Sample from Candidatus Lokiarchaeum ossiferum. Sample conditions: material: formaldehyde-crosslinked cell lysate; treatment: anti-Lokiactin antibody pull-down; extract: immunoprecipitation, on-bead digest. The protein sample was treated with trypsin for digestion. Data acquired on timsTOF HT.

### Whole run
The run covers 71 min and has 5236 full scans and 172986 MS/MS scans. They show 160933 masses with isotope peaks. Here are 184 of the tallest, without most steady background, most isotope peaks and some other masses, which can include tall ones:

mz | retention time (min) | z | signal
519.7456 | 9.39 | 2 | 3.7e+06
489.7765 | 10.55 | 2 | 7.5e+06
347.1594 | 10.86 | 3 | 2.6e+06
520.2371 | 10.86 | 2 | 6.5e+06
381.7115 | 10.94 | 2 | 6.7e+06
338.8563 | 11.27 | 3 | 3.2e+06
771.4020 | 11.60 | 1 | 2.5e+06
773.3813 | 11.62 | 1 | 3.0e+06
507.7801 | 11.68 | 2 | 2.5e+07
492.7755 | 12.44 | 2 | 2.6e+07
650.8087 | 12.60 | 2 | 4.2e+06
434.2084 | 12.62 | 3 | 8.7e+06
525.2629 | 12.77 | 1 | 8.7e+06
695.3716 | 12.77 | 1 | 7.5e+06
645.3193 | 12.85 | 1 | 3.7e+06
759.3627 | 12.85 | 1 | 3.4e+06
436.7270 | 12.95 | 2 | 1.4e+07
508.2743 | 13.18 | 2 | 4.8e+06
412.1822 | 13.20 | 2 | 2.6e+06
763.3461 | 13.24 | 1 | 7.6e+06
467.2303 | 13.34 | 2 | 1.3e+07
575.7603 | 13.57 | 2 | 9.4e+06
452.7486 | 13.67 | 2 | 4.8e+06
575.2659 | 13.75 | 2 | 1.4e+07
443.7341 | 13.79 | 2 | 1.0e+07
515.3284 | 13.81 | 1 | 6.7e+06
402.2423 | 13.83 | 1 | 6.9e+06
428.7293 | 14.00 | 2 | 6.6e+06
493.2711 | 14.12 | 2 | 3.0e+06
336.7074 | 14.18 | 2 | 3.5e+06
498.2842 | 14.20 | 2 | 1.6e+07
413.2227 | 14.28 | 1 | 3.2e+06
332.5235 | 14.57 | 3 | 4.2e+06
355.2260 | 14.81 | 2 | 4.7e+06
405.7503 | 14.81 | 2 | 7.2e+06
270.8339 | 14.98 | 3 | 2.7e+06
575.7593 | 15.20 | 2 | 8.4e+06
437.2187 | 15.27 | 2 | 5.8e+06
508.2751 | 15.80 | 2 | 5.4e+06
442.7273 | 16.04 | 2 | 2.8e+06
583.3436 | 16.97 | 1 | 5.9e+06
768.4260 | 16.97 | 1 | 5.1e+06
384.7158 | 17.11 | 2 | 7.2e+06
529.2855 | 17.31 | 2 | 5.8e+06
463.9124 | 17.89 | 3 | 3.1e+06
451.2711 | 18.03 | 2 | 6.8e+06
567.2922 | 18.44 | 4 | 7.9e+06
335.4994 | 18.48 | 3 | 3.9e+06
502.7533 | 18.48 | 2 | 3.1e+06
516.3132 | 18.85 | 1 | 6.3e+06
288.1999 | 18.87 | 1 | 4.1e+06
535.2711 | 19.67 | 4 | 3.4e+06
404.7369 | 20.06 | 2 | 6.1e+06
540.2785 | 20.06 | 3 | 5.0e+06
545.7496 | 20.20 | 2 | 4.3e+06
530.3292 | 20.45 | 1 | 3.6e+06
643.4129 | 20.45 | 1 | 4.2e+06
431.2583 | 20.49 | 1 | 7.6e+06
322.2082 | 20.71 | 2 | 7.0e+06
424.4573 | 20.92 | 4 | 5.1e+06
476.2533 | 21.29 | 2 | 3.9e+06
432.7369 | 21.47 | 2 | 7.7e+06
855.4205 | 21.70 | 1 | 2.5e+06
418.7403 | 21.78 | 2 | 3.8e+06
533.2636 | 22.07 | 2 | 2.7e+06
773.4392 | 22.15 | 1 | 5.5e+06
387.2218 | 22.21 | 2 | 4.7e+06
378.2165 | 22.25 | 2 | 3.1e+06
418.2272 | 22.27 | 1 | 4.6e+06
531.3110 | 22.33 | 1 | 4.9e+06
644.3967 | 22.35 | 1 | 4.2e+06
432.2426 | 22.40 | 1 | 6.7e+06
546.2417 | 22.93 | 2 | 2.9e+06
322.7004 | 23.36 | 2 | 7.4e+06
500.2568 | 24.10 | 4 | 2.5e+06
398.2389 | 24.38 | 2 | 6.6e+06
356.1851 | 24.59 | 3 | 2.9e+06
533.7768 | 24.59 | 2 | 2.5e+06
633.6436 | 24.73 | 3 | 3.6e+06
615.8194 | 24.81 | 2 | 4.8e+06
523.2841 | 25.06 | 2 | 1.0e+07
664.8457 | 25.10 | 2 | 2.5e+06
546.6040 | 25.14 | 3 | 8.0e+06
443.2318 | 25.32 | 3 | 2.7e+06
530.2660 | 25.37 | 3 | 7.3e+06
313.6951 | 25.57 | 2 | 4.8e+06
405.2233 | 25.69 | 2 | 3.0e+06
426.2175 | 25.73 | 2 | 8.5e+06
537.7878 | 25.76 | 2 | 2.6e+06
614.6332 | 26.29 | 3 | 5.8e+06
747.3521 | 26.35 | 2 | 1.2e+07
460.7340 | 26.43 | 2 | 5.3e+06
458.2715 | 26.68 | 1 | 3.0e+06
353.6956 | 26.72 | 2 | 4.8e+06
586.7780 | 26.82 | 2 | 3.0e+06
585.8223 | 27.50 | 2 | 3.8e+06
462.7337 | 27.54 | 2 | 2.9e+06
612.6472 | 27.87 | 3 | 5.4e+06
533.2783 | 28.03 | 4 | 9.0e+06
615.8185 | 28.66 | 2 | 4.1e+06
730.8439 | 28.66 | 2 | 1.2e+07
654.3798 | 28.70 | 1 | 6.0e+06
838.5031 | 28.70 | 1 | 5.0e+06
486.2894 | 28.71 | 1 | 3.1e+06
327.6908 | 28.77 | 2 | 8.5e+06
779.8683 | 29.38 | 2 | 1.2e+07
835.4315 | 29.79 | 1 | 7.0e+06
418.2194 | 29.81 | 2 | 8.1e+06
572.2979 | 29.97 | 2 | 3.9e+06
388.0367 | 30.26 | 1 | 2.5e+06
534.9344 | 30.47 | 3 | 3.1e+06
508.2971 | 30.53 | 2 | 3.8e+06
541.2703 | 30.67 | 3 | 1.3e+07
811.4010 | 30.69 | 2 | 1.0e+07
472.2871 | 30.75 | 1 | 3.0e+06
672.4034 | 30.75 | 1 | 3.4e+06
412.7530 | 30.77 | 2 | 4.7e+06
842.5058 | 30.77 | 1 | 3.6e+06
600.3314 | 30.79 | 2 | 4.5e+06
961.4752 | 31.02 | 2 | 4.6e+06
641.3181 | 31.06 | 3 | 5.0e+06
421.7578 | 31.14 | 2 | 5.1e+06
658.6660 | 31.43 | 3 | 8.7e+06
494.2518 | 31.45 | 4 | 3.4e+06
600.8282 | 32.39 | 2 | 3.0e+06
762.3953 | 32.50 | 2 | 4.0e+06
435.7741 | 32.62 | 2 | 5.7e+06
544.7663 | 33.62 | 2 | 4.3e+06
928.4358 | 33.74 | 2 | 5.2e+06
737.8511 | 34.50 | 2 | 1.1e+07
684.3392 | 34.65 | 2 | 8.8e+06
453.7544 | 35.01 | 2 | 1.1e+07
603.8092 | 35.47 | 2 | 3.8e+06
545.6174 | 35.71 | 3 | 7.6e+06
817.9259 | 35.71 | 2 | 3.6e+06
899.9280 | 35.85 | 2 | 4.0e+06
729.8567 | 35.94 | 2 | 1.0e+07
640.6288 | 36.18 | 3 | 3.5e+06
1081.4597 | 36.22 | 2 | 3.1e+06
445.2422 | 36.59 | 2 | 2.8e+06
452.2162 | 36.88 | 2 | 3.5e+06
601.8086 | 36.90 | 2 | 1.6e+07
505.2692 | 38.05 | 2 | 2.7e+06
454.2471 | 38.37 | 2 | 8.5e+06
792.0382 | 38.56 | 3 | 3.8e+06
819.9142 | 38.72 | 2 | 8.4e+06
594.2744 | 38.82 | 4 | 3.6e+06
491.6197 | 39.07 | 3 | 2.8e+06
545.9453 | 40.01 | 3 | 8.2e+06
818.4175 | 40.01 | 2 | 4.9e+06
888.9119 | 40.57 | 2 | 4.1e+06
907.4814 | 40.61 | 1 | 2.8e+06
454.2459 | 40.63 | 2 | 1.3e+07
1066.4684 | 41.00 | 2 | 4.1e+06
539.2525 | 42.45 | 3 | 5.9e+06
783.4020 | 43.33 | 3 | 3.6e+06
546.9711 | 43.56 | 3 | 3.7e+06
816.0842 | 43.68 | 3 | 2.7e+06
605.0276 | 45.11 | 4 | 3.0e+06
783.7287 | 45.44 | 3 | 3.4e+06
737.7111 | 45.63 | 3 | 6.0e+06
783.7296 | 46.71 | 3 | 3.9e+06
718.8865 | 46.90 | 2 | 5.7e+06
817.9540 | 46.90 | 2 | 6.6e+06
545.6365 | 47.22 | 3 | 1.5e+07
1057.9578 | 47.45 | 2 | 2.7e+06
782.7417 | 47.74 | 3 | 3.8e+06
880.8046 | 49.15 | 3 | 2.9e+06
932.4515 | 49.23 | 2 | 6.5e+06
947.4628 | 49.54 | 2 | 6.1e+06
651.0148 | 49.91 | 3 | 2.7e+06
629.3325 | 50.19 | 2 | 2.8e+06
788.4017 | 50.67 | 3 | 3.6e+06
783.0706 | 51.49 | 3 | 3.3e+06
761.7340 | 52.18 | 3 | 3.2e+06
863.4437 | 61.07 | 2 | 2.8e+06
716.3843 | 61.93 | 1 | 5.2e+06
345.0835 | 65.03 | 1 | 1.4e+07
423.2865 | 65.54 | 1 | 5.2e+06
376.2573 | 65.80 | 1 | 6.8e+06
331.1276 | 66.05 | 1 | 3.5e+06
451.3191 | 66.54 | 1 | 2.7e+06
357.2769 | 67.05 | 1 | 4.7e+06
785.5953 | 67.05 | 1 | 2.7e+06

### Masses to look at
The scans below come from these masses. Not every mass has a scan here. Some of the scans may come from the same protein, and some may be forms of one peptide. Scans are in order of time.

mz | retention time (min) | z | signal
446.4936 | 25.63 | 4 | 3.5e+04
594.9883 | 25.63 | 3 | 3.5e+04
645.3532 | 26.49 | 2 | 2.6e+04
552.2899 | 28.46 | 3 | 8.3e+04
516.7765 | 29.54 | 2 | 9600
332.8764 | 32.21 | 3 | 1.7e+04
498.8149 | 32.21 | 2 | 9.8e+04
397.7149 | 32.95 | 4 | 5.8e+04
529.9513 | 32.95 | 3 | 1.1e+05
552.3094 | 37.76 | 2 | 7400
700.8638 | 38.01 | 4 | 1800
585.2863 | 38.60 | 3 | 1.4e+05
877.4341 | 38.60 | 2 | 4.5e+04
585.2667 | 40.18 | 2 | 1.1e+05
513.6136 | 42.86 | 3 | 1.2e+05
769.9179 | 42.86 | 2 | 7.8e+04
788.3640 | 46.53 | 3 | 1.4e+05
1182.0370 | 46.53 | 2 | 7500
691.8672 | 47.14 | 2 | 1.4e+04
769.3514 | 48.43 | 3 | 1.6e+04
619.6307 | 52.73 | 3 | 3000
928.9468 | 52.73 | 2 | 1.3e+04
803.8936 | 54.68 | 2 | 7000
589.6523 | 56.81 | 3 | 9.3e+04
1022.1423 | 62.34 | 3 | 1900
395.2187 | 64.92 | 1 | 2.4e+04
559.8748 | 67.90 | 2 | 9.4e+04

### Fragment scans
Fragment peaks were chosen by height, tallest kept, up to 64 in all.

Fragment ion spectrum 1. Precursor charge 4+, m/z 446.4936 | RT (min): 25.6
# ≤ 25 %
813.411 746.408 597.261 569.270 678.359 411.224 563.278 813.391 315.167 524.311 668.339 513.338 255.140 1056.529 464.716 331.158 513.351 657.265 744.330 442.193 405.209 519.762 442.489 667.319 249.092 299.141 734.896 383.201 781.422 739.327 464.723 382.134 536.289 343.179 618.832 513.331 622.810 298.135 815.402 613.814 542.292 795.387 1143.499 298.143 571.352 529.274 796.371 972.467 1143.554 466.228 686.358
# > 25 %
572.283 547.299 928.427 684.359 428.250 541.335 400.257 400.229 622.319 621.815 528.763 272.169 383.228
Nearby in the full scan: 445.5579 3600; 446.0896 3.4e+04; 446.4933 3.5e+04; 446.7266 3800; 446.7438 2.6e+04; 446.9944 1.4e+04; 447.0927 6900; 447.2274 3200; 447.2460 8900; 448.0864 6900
Suggested sequence: KGEIIVSKDEHFQPR
Match confidence: confident
Also possible: none in contention
From: 3-ketoacyl-CoA thiolase (NEF87_001581, A0ABY6HP46)
What each peak is: 572.283 y9++; 547.299 y4+; 928.427 y7+; 684.359 y5+; 428.250 b4+; 541.335 b5+; 400.257 a4+; 400.229 y3+; 622.319 y10++ isotope; 621.815 y10++; 528.763 y8++; 272.169 y2+; 678.359 y11++; 411.224 b4-NH3+; 563.278 y9-H2O++; 813.391 y6+; 315.167 b3+; 524.311 b5-NH3+; 513.338 a5+; 1056.529 y8+; 464.716 y7++; 519.762 y8-H2O++; 734.896 y12++; 383.201 y3-NH3+; 382.134 DEH internal; 618.832 b11++; 795.387 y6-H2O+; 298.143 b3-NH3+; 796.371 y6-NH3+; 1143.554 y9+

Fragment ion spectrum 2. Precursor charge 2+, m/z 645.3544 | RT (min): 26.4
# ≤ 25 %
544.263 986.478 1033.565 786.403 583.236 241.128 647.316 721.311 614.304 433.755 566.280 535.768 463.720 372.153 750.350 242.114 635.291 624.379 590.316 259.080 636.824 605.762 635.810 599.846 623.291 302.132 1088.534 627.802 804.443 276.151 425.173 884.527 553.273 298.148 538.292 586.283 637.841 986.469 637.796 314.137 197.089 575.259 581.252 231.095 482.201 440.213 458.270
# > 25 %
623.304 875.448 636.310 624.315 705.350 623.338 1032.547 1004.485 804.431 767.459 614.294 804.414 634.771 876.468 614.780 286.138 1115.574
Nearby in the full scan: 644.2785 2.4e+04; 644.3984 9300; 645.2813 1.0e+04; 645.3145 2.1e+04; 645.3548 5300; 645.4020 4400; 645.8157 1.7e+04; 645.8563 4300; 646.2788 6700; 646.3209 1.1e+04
Suggested sequence: TREVVIVSAC(cam)R
Match confidence: tentative
Also possible: none in contention
From: 3-ketoacyl-CoA thiolase (NEF87_001581, A0ABY6HP46), if the peptide is right
What each peak is: 1032.547 y9+; 1115.574 b10+; 241.128 b2-NH3+; 433.755 b8-H2O++; 804.443 y7+; 884.527 b8+; 575.259 y5-NH3+

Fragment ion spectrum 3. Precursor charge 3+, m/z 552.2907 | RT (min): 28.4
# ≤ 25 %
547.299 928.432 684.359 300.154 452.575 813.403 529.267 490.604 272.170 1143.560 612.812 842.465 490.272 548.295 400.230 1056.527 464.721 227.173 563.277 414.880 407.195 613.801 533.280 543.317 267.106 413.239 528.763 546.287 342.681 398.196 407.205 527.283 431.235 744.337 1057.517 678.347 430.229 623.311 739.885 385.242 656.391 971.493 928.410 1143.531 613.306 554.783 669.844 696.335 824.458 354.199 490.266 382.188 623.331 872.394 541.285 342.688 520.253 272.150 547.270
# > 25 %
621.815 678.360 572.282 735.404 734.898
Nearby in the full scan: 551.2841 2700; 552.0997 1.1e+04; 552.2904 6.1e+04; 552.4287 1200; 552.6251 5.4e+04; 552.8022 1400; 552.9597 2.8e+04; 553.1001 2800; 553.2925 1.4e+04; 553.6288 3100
Compared with scan 1, the neutral mass is about 128.10 Da lighter. Shared peaks include that scan's y7++, y8+, y8++, y9+, y9++, y10++, y11++ and y12++. Shifted by that mass, divided by the ion's charge: that scan's b4+ to 300.154 (b3+ here), b5+ to 413.239 (b4+ here), b11++ to 554.783 (b10++ here).
Suggested sequence: GEIIVSKDEHFQPR
Match confidence: confident
Also possible: none in contention
From: 3-ketoacyl-CoA thiolase (NEF87_001581, A0ABY6HP46)
What each peak is: 621.815 y10++; 678.360 y11++; 572.282 y9++; 735.404 y12++ isotope; 734.898 y12++; 547.299 y4+; 928.432 y7+; 684.359 y5+; 300.154 b3+; 452.575 y11+++; 813.403 y6+; 272.170 y2+; 1143.560 y9+; 612.812 y10-H2O++; 842.465 b8+; 400.230 y3+; 1056.527 y8+; 464.721 y7++; 227.173 II internal; 563.277 y9-H2O++; 533.280 y13+++; 267.106 EH internal; 413.239 b4+; 528.763 y8++; 546.287 p-H2O+++; 342.681 y5++; 398.196 y6-H2O++; 407.205 y6++; 430.229 VSKD internal; 385.242 a4+; 971.493 b9+; 613.306 y10-NH3++; 554.783 b10++; 669.844 y11-NH3++; 824.458 b8-H2O+; 490.266 y12+++; 520.253 y8-NH3++

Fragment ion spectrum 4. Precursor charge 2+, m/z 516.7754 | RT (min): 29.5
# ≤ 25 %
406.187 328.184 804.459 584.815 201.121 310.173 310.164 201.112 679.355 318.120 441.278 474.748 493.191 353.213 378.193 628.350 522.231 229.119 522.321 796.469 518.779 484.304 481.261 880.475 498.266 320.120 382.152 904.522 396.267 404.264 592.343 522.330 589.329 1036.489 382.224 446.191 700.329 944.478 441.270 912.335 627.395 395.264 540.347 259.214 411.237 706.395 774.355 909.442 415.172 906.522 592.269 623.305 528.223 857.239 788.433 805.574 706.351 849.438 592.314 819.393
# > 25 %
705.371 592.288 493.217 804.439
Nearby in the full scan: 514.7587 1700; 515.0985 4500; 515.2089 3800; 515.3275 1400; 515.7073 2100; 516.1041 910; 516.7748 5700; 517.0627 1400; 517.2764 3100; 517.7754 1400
Suggested sequence: EVVIVSAC(cam)R
Match confidence: confident
Also possible: none in contention
From: 3-ketoacyl-CoA thiolase (NEF87_001581, A0ABY6HP46)
What each peak is: 705.371 y6+; 592.288 y5+; 493.217 y4+; 804.439 y7+; 406.187 y3+; 328.184 b3+; 201.121 a2+; 310.173 b3-H2O+; 318.120 y2-NH3+; 229.119 b2+; 522.330 b5-H2O+; 441.270 b4+

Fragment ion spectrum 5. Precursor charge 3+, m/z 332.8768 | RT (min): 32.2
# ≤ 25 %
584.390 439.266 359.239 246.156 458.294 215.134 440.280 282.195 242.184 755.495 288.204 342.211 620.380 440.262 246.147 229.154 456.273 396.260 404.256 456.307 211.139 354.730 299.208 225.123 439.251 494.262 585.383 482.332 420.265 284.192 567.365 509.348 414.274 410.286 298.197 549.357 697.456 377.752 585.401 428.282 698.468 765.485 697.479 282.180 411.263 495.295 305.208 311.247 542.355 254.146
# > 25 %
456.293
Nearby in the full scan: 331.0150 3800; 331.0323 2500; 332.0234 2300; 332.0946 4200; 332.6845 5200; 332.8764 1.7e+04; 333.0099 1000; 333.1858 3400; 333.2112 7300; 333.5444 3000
Suggested sequence: ELGLKPLAR
Match confidence: confident
Also possible: none in contention
From: 3-ketoacyl-CoA thiolase (NEF87_001581, A0ABY6HP46)
What each peak is: 456.293 y4+; 584.390 y5+; 439.266 y4-NH3+; 359.239 y3+; 246.156 y2+; 342.211 y3-NH3+; 620.380 b6-H2O+; 396.260 GLKP internal; 299.208 GLK internal; 225.123 b2-H2O+; 567.365 y5-NH3+; 377.752 y7++; 697.479 y6+; 282.180 PLA internal

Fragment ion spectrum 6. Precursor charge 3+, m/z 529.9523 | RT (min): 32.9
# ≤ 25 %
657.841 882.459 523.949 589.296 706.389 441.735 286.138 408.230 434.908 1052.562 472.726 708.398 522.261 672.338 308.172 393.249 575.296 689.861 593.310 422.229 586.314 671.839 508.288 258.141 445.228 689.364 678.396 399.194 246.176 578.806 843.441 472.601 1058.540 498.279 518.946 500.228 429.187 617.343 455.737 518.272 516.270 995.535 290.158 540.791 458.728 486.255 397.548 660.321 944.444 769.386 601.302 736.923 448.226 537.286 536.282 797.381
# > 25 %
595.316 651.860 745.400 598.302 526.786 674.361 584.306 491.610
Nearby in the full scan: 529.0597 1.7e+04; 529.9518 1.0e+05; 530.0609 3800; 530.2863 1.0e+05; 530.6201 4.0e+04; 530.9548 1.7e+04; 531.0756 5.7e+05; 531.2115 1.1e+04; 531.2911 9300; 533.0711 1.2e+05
Suggested sequence: DGLIHGLHAGSHFVK
Match confidence: confident
Also possible: none in contention
From: 3-ketoacyl-CoA thiolase (NEF87_001581, A0ABY6HP46)
What each peak is: 595.316 y11++; 651.860 y12++; 745.400 y7+; 598.302 b12++; 526.786 y10++; 674.361 y6+; 491.610 y14+++; 882.459 y8+; 523.949 p-H2O+++; 589.296 b12-H2O++; 706.389 b7+; 441.735 y8++; 286.138 b3+; 434.908 y12+++; 1052.562 y10+; 708.398 y13++; 672.338 b13++ isotope; 308.172 IHG internal; 393.249 y3+; 575.296 b6-H2O+; 593.310 b6+; 422.229 b8++; 586.314 y11-H2O++; 671.839 b13++; 508.288 a5+; 258.141 a3+; 445.228 HGLH internal; 678.396 a7+; 843.441 b8+; 472.601 y13+++; 1058.540 b11+; 498.279 y9++; 429.187 GSHF internal; 617.343 y5+; 518.272 b5-H2O+; 995.535 y9+; 486.255 b10++; 736.923 y14++; 536.282 b5+

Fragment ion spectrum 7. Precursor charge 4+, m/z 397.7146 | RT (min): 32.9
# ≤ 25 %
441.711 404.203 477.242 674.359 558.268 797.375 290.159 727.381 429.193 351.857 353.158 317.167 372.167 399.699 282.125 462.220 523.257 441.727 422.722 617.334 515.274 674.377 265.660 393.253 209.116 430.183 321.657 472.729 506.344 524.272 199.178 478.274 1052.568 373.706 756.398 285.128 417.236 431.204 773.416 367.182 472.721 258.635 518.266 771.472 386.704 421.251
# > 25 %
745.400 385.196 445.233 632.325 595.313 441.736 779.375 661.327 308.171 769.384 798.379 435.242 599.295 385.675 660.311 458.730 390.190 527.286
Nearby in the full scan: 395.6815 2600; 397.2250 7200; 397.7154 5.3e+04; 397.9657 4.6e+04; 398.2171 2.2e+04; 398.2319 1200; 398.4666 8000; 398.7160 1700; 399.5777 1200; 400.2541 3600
The same neutral mass as scan 6, in a different charge state and at about the same time. Recurring here: scan 6's y3+, y5+, y6+, y7+, y8++, y10+ and y11++.
Suggested sequence: DGLIHGLHAGSHFVK
Match confidence: confident
Also possible: none in contention
From: 3-ketoacyl-CoA thiolase (NEF87_001581, A0ABY6HP46)
What each peak is: 745.400 y7+; 445.233 HGLH internal; 595.313 y11++; 441.736 y8++; 308.171 IHG internal; 477.242 b10-H2O++; 674.359 y6+; 727.381 y7-H2O+; 353.158 HAGS internal; 372.167 SHF internal; 617.334 y5+; 265.660 y4++; 393.253 y3+; 1052.568 y10+; 518.266 b5-H2O+

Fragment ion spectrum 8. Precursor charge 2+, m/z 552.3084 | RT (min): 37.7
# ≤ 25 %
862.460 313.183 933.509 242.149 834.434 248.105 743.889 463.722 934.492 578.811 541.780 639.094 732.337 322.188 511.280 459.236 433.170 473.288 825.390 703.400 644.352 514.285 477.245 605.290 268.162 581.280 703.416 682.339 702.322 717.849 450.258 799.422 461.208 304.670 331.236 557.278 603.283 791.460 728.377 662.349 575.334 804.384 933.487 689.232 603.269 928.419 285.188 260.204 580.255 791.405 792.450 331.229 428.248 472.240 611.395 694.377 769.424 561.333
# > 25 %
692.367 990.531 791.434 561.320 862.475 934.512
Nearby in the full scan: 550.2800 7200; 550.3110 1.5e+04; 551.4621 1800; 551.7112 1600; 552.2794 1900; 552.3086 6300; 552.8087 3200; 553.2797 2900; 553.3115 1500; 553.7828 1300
Suggested sequence: LGAAVMTEAIK
Match confidence: confident
Also possible: none in contention
From: 3-ketoacyl-CoA thiolase (NEF87_001581, A0ABY6HP46)
What each peak is: 692.367 y6+; 990.531 y10+; 791.434 y7+; 561.320 y5+; 862.475 y8+; 313.183 b4+; 933.509 y9+; 242.149 b3+; 644.352 b7+; 461.208 VMTE internal; 331.236 y3+

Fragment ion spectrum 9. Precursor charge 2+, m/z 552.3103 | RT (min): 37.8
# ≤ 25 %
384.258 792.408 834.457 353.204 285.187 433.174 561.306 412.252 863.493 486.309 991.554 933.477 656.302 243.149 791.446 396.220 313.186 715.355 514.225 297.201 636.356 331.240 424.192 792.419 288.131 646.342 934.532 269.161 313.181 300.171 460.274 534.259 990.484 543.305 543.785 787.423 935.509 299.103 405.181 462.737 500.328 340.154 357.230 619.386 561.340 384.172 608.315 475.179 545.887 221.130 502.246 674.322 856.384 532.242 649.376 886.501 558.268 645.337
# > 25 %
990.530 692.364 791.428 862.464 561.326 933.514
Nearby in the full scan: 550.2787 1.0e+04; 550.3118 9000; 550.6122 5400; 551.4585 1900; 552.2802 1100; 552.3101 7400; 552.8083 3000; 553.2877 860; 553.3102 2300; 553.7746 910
The same precursor as scan 8 and at about the same time. Shared peaks include scan 8's b4+, y3+, y5+, y6+, y7+, y8+, y9+ and y10+.
Suggested sequence: LGAAVMTEAIK
Match confidence: confident
Also possible: none in contention
From: 3-ketoacyl-CoA thiolase (NEF87_001581, A0ABY6HP46)
What each peak is: 990.530 y10+; 692.364 y6+; 791.428 y7+; 862.464 y8+; 561.326 y5+; 933.514 y9+; 384.258 a5+; 433.174 MTEA internal; 412.252 b5+; 396.220 y7++; 313.186 b4+; 331.240 y3+; 460.274 y4+; 543.305 b6+

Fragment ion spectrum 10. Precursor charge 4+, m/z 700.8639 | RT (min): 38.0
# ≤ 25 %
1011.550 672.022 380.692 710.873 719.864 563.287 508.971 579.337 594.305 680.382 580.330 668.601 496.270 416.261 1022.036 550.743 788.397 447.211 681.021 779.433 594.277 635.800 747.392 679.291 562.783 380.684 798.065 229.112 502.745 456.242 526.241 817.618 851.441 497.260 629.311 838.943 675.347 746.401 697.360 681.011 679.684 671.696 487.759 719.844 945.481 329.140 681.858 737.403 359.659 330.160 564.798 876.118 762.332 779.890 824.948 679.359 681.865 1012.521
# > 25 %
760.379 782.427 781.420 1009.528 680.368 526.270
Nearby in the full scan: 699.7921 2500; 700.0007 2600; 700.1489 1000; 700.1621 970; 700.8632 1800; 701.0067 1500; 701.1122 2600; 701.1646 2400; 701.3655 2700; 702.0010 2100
Suggested sequence: ELGLNREVTNVHGSGIGLGHPVGCTGAR
Match confidence: leaning
Also possible: none in contention
From: 3-ketoacyl-CoA thiolase (NEF87_001581, A0ABY6HP46), if the peptide is right
What each peak is: 760.379 y8+; 380.692 y8++; 710.873 y16-H2O++; 719.864 y16++; 668.601 y27++++; 788.397 y17++; 681.021 b20+++; 562.783 y12++; 838.943 b16++; 746.401 b22+++; 945.481 y20++; 681.858 b12++; 876.118 b27+++; 779.890 y17-NH3++; 1012.521 b20-NH3++

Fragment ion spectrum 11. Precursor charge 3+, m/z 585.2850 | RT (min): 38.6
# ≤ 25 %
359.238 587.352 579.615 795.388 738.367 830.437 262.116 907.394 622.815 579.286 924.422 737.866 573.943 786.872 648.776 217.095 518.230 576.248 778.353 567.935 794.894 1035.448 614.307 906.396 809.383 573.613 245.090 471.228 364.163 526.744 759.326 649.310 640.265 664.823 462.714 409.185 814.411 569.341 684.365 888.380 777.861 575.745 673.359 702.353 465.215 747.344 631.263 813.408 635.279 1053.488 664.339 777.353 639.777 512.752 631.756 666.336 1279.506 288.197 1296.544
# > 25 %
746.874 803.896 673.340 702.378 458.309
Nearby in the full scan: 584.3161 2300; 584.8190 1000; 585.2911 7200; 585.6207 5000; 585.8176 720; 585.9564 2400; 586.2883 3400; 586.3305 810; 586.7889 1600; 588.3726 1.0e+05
Suggested sequence: FNFTREEQDEVALR
Match confidence: confident
Also possible: none in contention
From: 3-ketoacyl-CoA thiolase (NEF87_001581, A0ABY6HP46)
What each peak is: 746.874 y12++; 803.896 y13++; 673.340 y11++; 702.378 y6+; 458.309 y4+; 359.238 y3+; 587.352 y5+; 579.615 p-NH3+++; 738.367 y12-NH3++; 830.437 y7+; 262.116 b2+; 907.394 b7-NH3+; 622.815 y10++; 579.286 p-H2O+++; 924.422 b7+; 737.866 y12-H2O++; 648.776 b10++; 518.230 b8-NH3++; 778.353 b6-NH3+; 794.894 y13-H2O++; 1035.448 b8-NH3+; 614.307 y10-NH3++; 245.090 b2-NH3+; 526.744 b8++; 649.310 b5-NH3+; 640.265 b10-NH3++; 664.823 y11-NH3++; 462.714 b7++; 409.185 b3+; 569.341 y5-H2O+; 684.365 y6-H2O+; 575.745 b9-NH3++; 813.408 y7-NH3+; 664.339 y11-H2O++; 639.777 b10-H2O++; 666.336 b5+; 1296.544 b10+

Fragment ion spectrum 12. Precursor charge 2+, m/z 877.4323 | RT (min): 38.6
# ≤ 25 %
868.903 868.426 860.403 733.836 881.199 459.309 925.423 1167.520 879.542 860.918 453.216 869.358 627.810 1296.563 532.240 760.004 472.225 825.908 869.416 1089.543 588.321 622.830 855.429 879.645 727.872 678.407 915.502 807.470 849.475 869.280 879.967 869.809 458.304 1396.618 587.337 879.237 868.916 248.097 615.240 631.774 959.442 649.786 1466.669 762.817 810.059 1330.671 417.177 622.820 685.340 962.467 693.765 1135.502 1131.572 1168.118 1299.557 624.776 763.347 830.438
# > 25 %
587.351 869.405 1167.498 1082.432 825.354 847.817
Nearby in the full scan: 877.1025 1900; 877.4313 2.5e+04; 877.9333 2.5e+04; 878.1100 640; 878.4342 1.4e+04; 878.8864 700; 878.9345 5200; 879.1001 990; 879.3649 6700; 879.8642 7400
The same neutral mass as scan 11, at another charge and at about the same time. Shared peaks include that scan's b10+, y4+, y5+, y7+ and y10++.
Suggested sequence: FNFTREEQDEVALR
Match confidence: fairly confident
Also possible: none in contention
From: 3-ketoacyl-CoA thiolase (NEF87_001581, A0ABY6HP46)
What each peak is: 587.351 y5+; 1167.498 b9+; 868.426 p-H2O++; 733.836 b12++; 1296.563 b10+; 458.304 y4+; 868.916 p-NH3++; 1466.669 b12+; 622.820 y10++; 685.340 y6-NH3+; 830.438 y7+

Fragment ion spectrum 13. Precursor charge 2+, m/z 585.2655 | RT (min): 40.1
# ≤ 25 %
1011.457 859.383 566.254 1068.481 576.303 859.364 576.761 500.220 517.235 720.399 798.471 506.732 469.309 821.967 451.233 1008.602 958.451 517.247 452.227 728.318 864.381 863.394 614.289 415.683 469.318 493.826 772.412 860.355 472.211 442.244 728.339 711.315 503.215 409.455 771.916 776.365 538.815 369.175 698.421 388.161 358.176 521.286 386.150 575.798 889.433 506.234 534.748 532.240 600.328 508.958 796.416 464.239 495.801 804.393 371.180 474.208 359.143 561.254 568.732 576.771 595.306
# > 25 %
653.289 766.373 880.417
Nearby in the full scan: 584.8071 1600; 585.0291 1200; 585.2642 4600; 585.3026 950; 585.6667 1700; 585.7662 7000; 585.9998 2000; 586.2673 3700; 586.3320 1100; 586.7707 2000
Suggested sequence: TGMNLSDFER
Match confidence: confident
Also possible: none in contention
From: 3-ketoacyl-CoA thiolase (NEF87_001581, A0ABY6HP46)
What each peak is: 653.289 y5+; 766.373 y6+; 880.417 y7+; 1011.457 y8+; 566.254 y4+; 1068.481 y9+; 576.761 p-NH3++; 500.220 b5-NH3+; 451.233 y3+; 517.247 b5+; 863.394 y7-NH3+; 386.150 b4-H2O+; 506.234 y8++; 534.748 y9++

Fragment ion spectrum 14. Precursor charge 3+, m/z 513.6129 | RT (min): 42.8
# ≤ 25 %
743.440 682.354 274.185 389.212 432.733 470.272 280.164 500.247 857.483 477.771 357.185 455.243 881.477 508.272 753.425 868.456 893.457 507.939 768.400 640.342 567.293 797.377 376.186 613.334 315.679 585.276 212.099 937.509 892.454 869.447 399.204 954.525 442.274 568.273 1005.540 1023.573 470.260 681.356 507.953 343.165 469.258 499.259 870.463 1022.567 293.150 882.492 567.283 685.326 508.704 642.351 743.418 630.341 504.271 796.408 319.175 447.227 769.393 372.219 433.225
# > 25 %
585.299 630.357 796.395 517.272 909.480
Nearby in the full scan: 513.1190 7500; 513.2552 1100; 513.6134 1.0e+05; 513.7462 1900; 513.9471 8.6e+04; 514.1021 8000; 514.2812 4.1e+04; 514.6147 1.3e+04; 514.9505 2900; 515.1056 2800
Suggested sequence: RAEIDPNILQDVR
Match confidence: confident
Also possible: none in contention
From: 3-ketoacyl-CoA thiolase (NEF87_001581, A0ABY6HP46)
What each peak is: 585.299 b5+; 630.357 y5+; 796.395 b7+; 517.272 y4+; 909.480 b8+; 743.440 y6+; 682.354 b6+; 274.185 y2+; 389.212 y3+; 470.272 b4+; 500.247 y4-NH3+; 857.483 y7+; 477.771 y8++; 357.185 b3+; 455.243 b8++; 881.477 a8+; 508.272 p-NH3+++ isotope; 507.939 p-NH3+++; 768.400 a7+; 567.293 b5-H2O+; 613.334 y5-NH3+; 315.679 y5++; 937.509 y8-NH3+; 892.454 b8-NH3+; 954.525 y8+; 442.274 a4+; 568.273 b5-NH3+; 1005.540 b9-NH3+; 470.260 ILQD internal; 681.356 PNILQD internal; 469.258 y8-NH3++; 499.259 y4-H2O+; 1022.567 b9+; 293.150 b5++; 372.219 y6++

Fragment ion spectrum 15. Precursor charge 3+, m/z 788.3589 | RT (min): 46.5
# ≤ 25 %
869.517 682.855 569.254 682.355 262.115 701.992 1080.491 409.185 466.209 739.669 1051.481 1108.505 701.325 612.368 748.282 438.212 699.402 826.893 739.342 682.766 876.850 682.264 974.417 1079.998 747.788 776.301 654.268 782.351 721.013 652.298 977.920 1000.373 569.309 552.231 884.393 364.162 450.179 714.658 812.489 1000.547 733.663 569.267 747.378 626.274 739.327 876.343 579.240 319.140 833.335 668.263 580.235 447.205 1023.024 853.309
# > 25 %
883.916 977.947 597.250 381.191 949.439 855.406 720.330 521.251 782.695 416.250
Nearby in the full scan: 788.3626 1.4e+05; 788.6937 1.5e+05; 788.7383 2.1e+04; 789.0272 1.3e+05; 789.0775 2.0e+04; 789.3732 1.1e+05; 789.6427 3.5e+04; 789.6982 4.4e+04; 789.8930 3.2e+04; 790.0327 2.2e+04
Suggested sequence: FGGFGMGGC(cam)EPEHMGLSPVPATK
Match confidence: confident
Also possible: none in contention
From: 3-ketoacyl-CoA thiolase (NEF87_001581, A0ABY6HP46)
What each peak is: 883.916 y17++; 977.947 y19++; 597.250 b6+; 381.191 a4+; 949.439 y18++; 855.406 y16++; 720.330 y21+++; 782.695 p-NH3+++; 416.250 y4+; 869.517 y9+; 682.855 y13++ isotope; 569.254 a6+; 682.355 y13++; 262.115 b3+; 1080.491 y21++ isotope; 409.185 b4+; 466.209 b5+; 1051.481 y20++; 1108.505 y22++; 701.325 y20+++; 612.368 y6+; 438.212 a5+; 699.402 y7+; 826.893 y15++; 739.342 y22+++; 682.766 b13++ isotope; 876.850 b17++ isotope; 682.264 b13++; 974.417 b19++; 1079.998 y21++; 747.788 b14++; 776.301 b15++; 654.268 b7+; 782.351 p-H2O+++; 1000.373 b10+; 569.309 y11++; 364.162 PEH internal; 812.489 y8+; 1000.547 y10+; 626.274 a7+; 876.343 b17++; 579.240 b6-H2O+; 319.140 GGFG internal; 853.309 b9-H2O+

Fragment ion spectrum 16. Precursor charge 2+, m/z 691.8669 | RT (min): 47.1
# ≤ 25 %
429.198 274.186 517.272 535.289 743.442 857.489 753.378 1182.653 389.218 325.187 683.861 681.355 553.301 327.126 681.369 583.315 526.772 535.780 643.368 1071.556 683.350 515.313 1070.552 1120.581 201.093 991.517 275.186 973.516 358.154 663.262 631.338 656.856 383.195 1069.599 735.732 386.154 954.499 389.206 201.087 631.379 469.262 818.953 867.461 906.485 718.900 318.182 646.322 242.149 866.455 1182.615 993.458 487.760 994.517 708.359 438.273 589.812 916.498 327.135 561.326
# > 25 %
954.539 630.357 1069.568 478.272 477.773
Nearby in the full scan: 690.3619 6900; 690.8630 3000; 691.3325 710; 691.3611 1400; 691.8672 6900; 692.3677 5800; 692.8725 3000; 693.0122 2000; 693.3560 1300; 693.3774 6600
Compared with scan 14, the neutral mass is about 156.10 Da lighter. Shared peaks include scan 14's y2+, y3+, y4+, y5+, y6+, y7+, y8+ and y8++. Shifted by that mass: that scan's b3+ to 201.087 (b2+ here), b5+ to 429.198 (b4+ here), b8+ to 753.378 (b7+ here), b9+ to 866.455 (b8+ here).
Suggested sequence: AEIDPNILQDVR
Match confidence: confident
Also possible: none in contention
From: 3-ketoacyl-CoA thiolase (NEF87_001581, A0ABY6HP46)
What each peak is: 954.539 y8+; 630.357 y5+; 1069.568 y9+; 478.272 y8++ isotope; 477.773 y8++; 429.198 b4+; 274.186 y2+; 517.272 y4+; 535.289 y9++; 743.442 y6+; 857.489 y7+; 753.378 b7+; 1182.653 y10+; 389.218 y3+; 325.187 PNI internal; 681.355 PNILQD internal; 583.315 y10-NH3++; 526.772 y9-NH3++; 683.350 p-NH3++; 201.087 b2+; 469.262 y8-NH3++; 867.461 b8+ isotope; 242.149 LQ internal; 866.455 b8+; 994.517 b9+; 438.273 PNIL internal

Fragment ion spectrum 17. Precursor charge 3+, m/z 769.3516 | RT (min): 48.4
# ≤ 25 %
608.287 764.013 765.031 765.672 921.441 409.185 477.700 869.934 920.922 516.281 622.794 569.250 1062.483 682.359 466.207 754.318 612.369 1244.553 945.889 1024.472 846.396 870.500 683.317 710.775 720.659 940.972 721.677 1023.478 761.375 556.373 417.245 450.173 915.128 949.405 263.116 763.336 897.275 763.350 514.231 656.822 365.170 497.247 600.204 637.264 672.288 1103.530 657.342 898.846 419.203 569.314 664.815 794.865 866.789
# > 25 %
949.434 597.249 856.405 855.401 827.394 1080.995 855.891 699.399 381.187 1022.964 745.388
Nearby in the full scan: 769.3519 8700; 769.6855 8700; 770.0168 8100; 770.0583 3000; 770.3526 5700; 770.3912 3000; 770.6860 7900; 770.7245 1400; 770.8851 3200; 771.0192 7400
Relative to scan 15, this peptide measures about 57.02 Da lighter. Recurring here: that scan's b4+, b5+, b6+, y6+, y7+, y11++ and y13++. Shifted by that mass, divided by the ion's charge: that scan's b19++ to 945.889, y17++ to 855.401, y18++ to 920.922, y19++ to 949.434, y20++ to 1022.964.
Suggested sequence: FGGFGMGGCEPEHMGLSPVPATK
Match confidence: fairly confident
Also possible: none in contention
From: 3-ketoacyl-CoA thiolase (NEF87_001581, A0ABY6HP46)
What each peak is: 949.434 y19++; 597.249 b6+; 855.401 y17++; 699.399 y7+; 1022.964 y20++; 409.185 b4+; 920.922 y18++; 569.250 a6+; 682.359 y13++; 466.207 b5+; 612.369 y6+; 945.889 b19++; 846.396 y17-H2O++; 763.350 p-H2O+++; 569.314 y11++

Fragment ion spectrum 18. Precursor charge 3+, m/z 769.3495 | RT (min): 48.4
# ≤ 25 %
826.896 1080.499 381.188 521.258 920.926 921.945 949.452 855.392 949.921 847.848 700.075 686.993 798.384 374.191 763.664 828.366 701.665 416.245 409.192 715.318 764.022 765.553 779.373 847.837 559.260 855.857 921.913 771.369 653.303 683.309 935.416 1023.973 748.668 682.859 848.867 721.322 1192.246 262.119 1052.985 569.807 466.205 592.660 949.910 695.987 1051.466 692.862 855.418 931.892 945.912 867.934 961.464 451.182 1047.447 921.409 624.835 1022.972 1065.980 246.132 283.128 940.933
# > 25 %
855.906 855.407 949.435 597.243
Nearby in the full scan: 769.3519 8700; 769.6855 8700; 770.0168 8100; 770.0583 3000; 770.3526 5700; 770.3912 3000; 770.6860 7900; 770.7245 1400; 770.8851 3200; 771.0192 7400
The same precursor as scan 17 and at about the same time. Recurring here: scan 17's b4+, b5+, b6+, y17++, y18++, y19++ and y20++.
Suggested sequence: FGGFGMGGCEPEHMGLSPVPATK
Match confidence: fairly confident
Also possible: none in contention
From: 3-ketoacyl-CoA thiolase (NEF87_001581, A0ABY6HP46)
What each peak is: 855.906 y17++ isotope; 855.407 y17++; 949.435 y19++; 597.243 b6+; 826.896 y16++; 920.926 y18++; 798.384 y15++; 763.664 p-NH3+++; 416.245 y4+; 409.192 b4+; 847.837 b17++; 262.119 b3+; 466.205 b5+; 1051.466 y21++; 945.912 b19++; 624.835 y12-H2O++; 1022.972 y20++; 940.933 y19-NH3++

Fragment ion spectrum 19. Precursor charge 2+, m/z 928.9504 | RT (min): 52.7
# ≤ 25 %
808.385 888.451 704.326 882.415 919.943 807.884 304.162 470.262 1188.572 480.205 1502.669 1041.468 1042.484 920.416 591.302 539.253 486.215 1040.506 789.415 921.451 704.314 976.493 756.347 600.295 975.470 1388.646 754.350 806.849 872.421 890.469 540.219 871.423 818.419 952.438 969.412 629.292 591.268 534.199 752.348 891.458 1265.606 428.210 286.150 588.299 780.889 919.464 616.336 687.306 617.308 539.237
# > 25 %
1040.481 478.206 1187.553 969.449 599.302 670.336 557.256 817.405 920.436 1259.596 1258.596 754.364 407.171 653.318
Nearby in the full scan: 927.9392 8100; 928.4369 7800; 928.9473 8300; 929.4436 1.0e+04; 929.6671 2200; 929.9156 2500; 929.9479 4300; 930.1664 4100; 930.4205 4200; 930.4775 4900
Suggested sequence: IEINEAFASQYLACER
Match confidence: confident
Also possible: none in contention
From: 3-ketoacyl-CoA thiolase (NEF87_001581, A0ABY6HP46)
What each peak is: 1040.481 y9+; 478.206 y4+; 1187.553 y10+; 969.449 y8+; 599.302 b5+; 670.336 b6+; 817.405 b7+; 920.436 p-NH3++; 1259.596 y11+ isotope; 1258.596 y11+; 407.171 y3+; 653.318 b6-NH3+; 808.385 y14++ isotope; 888.451 b8+; 882.415 y7+; 919.943 p-H2O++; 807.884 y14++; 304.162 y2+; 470.262 b4+; 591.302 y5+; 789.415 a7+; 975.470 b9+; 754.350 y6+; 872.421 y15++; 871.423 b8-NH3+; 952.438 y8-NH3+; 286.150 y2-H2O+

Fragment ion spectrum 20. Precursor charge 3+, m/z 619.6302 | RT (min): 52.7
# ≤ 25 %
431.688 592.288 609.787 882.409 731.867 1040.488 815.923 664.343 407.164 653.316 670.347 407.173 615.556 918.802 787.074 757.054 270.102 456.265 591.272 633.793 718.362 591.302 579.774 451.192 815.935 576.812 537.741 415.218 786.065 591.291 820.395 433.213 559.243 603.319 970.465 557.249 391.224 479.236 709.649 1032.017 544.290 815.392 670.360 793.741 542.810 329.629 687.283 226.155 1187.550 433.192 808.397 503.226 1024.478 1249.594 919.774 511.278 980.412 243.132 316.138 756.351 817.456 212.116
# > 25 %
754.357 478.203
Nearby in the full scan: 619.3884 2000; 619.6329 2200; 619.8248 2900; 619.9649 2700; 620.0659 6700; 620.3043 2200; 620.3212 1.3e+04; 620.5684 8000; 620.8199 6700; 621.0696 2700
Same neutral mass as scan 19, in a different charge state and at about the same time. Recurring here: that scan's b6+, y3+, y4+, y5+, y6+, y7+, y9+ and y10+.
Suggested sequence: IEINEAFASQYLACER
Match confidence: confident
Also possible: none in contention
From: 3-ketoacyl-CoA thiolase (NEF87_001581, A0ABY6HP46)
What each peak is: 754.357 y6+; 478.203 y4+; 882.409 y7+; 1040.488 y9+; 653.316 b6-NH3+; 670.347 b6+; 407.173 y3+; 591.291 y5+; 1187.550 y10+; 433.192 y7-NH3++; 1249.594 b11-NH3+; 243.132 b2+

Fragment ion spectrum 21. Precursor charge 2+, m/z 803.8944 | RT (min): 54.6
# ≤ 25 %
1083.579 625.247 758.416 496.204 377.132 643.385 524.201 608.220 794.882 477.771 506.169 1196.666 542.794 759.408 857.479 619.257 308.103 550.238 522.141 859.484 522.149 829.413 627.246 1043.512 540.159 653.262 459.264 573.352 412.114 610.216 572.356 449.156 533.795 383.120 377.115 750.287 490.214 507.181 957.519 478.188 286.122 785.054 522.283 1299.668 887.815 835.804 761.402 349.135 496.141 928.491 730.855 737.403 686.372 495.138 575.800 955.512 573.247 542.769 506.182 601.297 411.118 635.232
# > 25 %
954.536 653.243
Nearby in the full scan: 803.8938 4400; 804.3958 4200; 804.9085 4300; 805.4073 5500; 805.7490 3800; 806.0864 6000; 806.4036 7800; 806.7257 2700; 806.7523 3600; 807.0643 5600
Suggested sequence: FGCCLEPVDALNVAR
Match confidence: confident
Also possible: none in contention
From: 3-ketoacyl-CoA thiolase (NEF87_001581, A0ABY6HP46)
What each peak is: 954.536 y9+; 653.243 b6+; 1083.579 y10+; 625.247 a6+; 758.416 y7+; 496.204 a5+; 377.132 GCCL internal; 643.385 y6+; 524.201 b5+; 794.882 p-H2O++; 477.771 y9++; 1196.666 y11+; 857.479 y8+; 308.103 b3+; 459.264 y4+; 572.356 y5+; 383.120 a4+; 750.287 b7+; 1299.668 y12+; 506.182 b5-H2O+; 411.118 b4+; 635.232 b6-H2O+

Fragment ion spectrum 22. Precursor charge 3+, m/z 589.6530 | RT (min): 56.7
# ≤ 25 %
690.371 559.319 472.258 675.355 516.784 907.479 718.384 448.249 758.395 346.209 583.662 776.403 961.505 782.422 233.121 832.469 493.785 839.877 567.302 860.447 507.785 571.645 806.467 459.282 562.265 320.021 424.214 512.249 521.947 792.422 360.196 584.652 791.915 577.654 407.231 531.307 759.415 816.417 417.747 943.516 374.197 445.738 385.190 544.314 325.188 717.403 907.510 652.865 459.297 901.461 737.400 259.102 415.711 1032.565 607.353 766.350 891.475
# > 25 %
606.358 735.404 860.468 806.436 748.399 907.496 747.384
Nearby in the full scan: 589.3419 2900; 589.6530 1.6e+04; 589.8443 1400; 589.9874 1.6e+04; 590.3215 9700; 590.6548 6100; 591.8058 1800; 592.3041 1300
Suggested sequence: GKPYIMGLTAEFLAQK
Match confidence: confident
Also possible: none in contention
From: 3-ketoacyl-CoA thiolase (NEF87_001581, A0ABY6HP46)
What each peak is: 606.358 y5+; 735.404 y6+; 860.468 b8+; 806.436 y7+; 907.496 y8+; 747.384 b7+; 690.371 b6+; 559.319 b5+; 472.258 b9-H2O++; 675.355 PYIMGL internal; 516.784 b10++; 718.384 y6-NH3+; 346.209 y3+; 583.662 p-H2O+++; 961.505 b9+; 782.422 y14-H2O++; 507.785 b10-H2O++; 943.516 b9-H2O+; 374.197 b7++; 445.738 y8-NH3++; 717.403 y6-H2O+; 459.297 y4+; 1032.565 b10+

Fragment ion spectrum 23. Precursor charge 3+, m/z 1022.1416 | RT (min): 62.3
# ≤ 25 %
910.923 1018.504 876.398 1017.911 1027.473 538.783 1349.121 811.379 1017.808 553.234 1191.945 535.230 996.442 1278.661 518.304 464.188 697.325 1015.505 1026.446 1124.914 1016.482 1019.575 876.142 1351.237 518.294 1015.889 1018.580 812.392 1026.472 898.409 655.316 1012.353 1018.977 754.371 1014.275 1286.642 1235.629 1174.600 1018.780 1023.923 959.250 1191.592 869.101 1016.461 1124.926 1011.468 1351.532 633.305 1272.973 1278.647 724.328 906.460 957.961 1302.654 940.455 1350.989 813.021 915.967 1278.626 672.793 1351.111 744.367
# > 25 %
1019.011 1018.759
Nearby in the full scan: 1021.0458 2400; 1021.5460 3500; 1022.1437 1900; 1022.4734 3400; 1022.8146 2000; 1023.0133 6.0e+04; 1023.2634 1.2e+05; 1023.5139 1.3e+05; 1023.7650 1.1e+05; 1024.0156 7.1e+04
Suggested sequence: TGMNLSDFERIEINEAFASQYLAC(cam)ER
Match confidence: tentative
Also possible: none in contention
From: 3-ketoacyl-CoA thiolase (NEF87_001581, A0ABY6HP46), if the peptide is right
What each peak is: 910.923 b16++; 811.379 y6+; 535.230 y4+; 464.188 y3+; 697.325 b12++; 1026.472 y8+; 1016.461 p-NH3+++; 1011.468 b18-NH3++

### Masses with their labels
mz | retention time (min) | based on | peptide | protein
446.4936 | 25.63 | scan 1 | KGEIIVSKDEHFQPR | 3-ketoacyl-CoA thiolase (A0ABY6HP46)
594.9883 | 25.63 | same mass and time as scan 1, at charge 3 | KGEIIVSKDEHFQPR | 3-ketoacyl-CoA thiolase (A0ABY6HP46)
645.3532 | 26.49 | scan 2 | TREVVIVSAC(cam)R (uncertain) | 3-ketoacyl-CoA thiolase (A0ABY6HP46), if the peptide is right
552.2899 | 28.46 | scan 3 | GEIIVSKDEHFQPR | 3-ketoacyl-CoA thiolase (A0ABY6HP46)
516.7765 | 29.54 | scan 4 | EVVIVSAC(cam)R | 3-ketoacyl-CoA thiolase (A0ABY6HP46)
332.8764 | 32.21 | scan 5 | ELGLKPLAR | 3-ketoacyl-CoA thiolase (A0ABY6HP46)
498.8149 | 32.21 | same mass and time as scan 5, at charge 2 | ELGLKPLAR | 3-ketoacyl-CoA thiolase (A0ABY6HP46)
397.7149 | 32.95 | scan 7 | DGLIHGLHAGSHFVK | 3-ketoacyl-CoA thiolase (A0ABY6HP46)
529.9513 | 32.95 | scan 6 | DGLIHGLHAGSHFVK | 3-ketoacyl-CoA thiolase (A0ABY6HP46)
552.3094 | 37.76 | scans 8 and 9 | LGAAVMTEAIK | 3-ketoacyl-CoA thiolase (A0ABY6HP46)
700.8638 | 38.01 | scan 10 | ELGLNREVTNVHGSGIGLGHPVGCTGAR (uncertain) | 3-ketoacyl-CoA thiolase (A0ABY6HP46), if the peptide is right
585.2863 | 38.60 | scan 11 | FNFTREEQDEVALR | 3-ketoacyl-CoA thiolase (A0ABY6HP46)
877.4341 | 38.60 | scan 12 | FNFTREEQDEVALR | 3-ketoacyl-CoA thiolase (A0ABY6HP46)
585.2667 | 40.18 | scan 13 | TGMNLSDFER | 3-ketoacyl-CoA thiolase (A0ABY6HP46)
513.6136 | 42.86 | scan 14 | RAEIDPNILQDVR | 3-ketoacyl-CoA thiolase (A0ABY6HP46)
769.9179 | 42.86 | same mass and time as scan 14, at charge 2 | RAEIDPNILQDVR | 3-ketoacyl-CoA thiolase (A0ABY6HP46)
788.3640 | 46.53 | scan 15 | FGGFGMGGC(cam)EPEHMGLSPVPATK | 3-ketoacyl-CoA thiolase (A0ABY6HP46)
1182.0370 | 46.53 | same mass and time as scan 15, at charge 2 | FGGFGMGGC(cam)EPEHMGLSPVPATK | 3-ketoacyl-CoA thiolase (A0ABY6HP46)
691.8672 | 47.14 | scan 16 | AEIDPNILQDVR | 3-ketoacyl-CoA thiolase (A0ABY6HP46)
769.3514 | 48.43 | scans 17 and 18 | FGGFGMGGCEPEHMGLSPVPATK | 3-ketoacyl-CoA thiolase (A0ABY6HP46)
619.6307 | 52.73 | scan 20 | IEINEAFASQYLACER | 3-ketoacyl-CoA thiolase (A0ABY6HP46)
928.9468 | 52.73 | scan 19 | IEINEAFASQYLACER | 3-ketoacyl-CoA thiolase (A0ABY6HP46)
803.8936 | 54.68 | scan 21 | FGCCLEPVDALNVAR | 3-ketoacyl-CoA thiolase (A0ABY6HP46)
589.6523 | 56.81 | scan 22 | GKPYIMGLTAEFLAQK | 3-ketoacyl-CoA thiolase (A0ABY6HP46)
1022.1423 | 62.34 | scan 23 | TGMNLSDFERIEINEAFASQYLAC(cam)ER (uncertain) | 3-ketoacyl-CoA thiolase (A0ABY6HP46), if the peptide is right
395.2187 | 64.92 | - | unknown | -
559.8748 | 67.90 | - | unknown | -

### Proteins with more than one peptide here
- Scans 1, 3, 4, 5, 6, 7, 8, 9, 11, 12, 13, 14, 15, 16, 17, 18, 19, 20, 21 and 22: 14 peptides of 3-ketoacyl-CoA thiolase (NEF87_001581, A0ABY6HP46). These scans cover residues 72-80, 98-136, 210-224, 236-265, 293-307, 352-383 and 389-414 of its 478 residues. Scans 2, 10 and 23 may belong here too.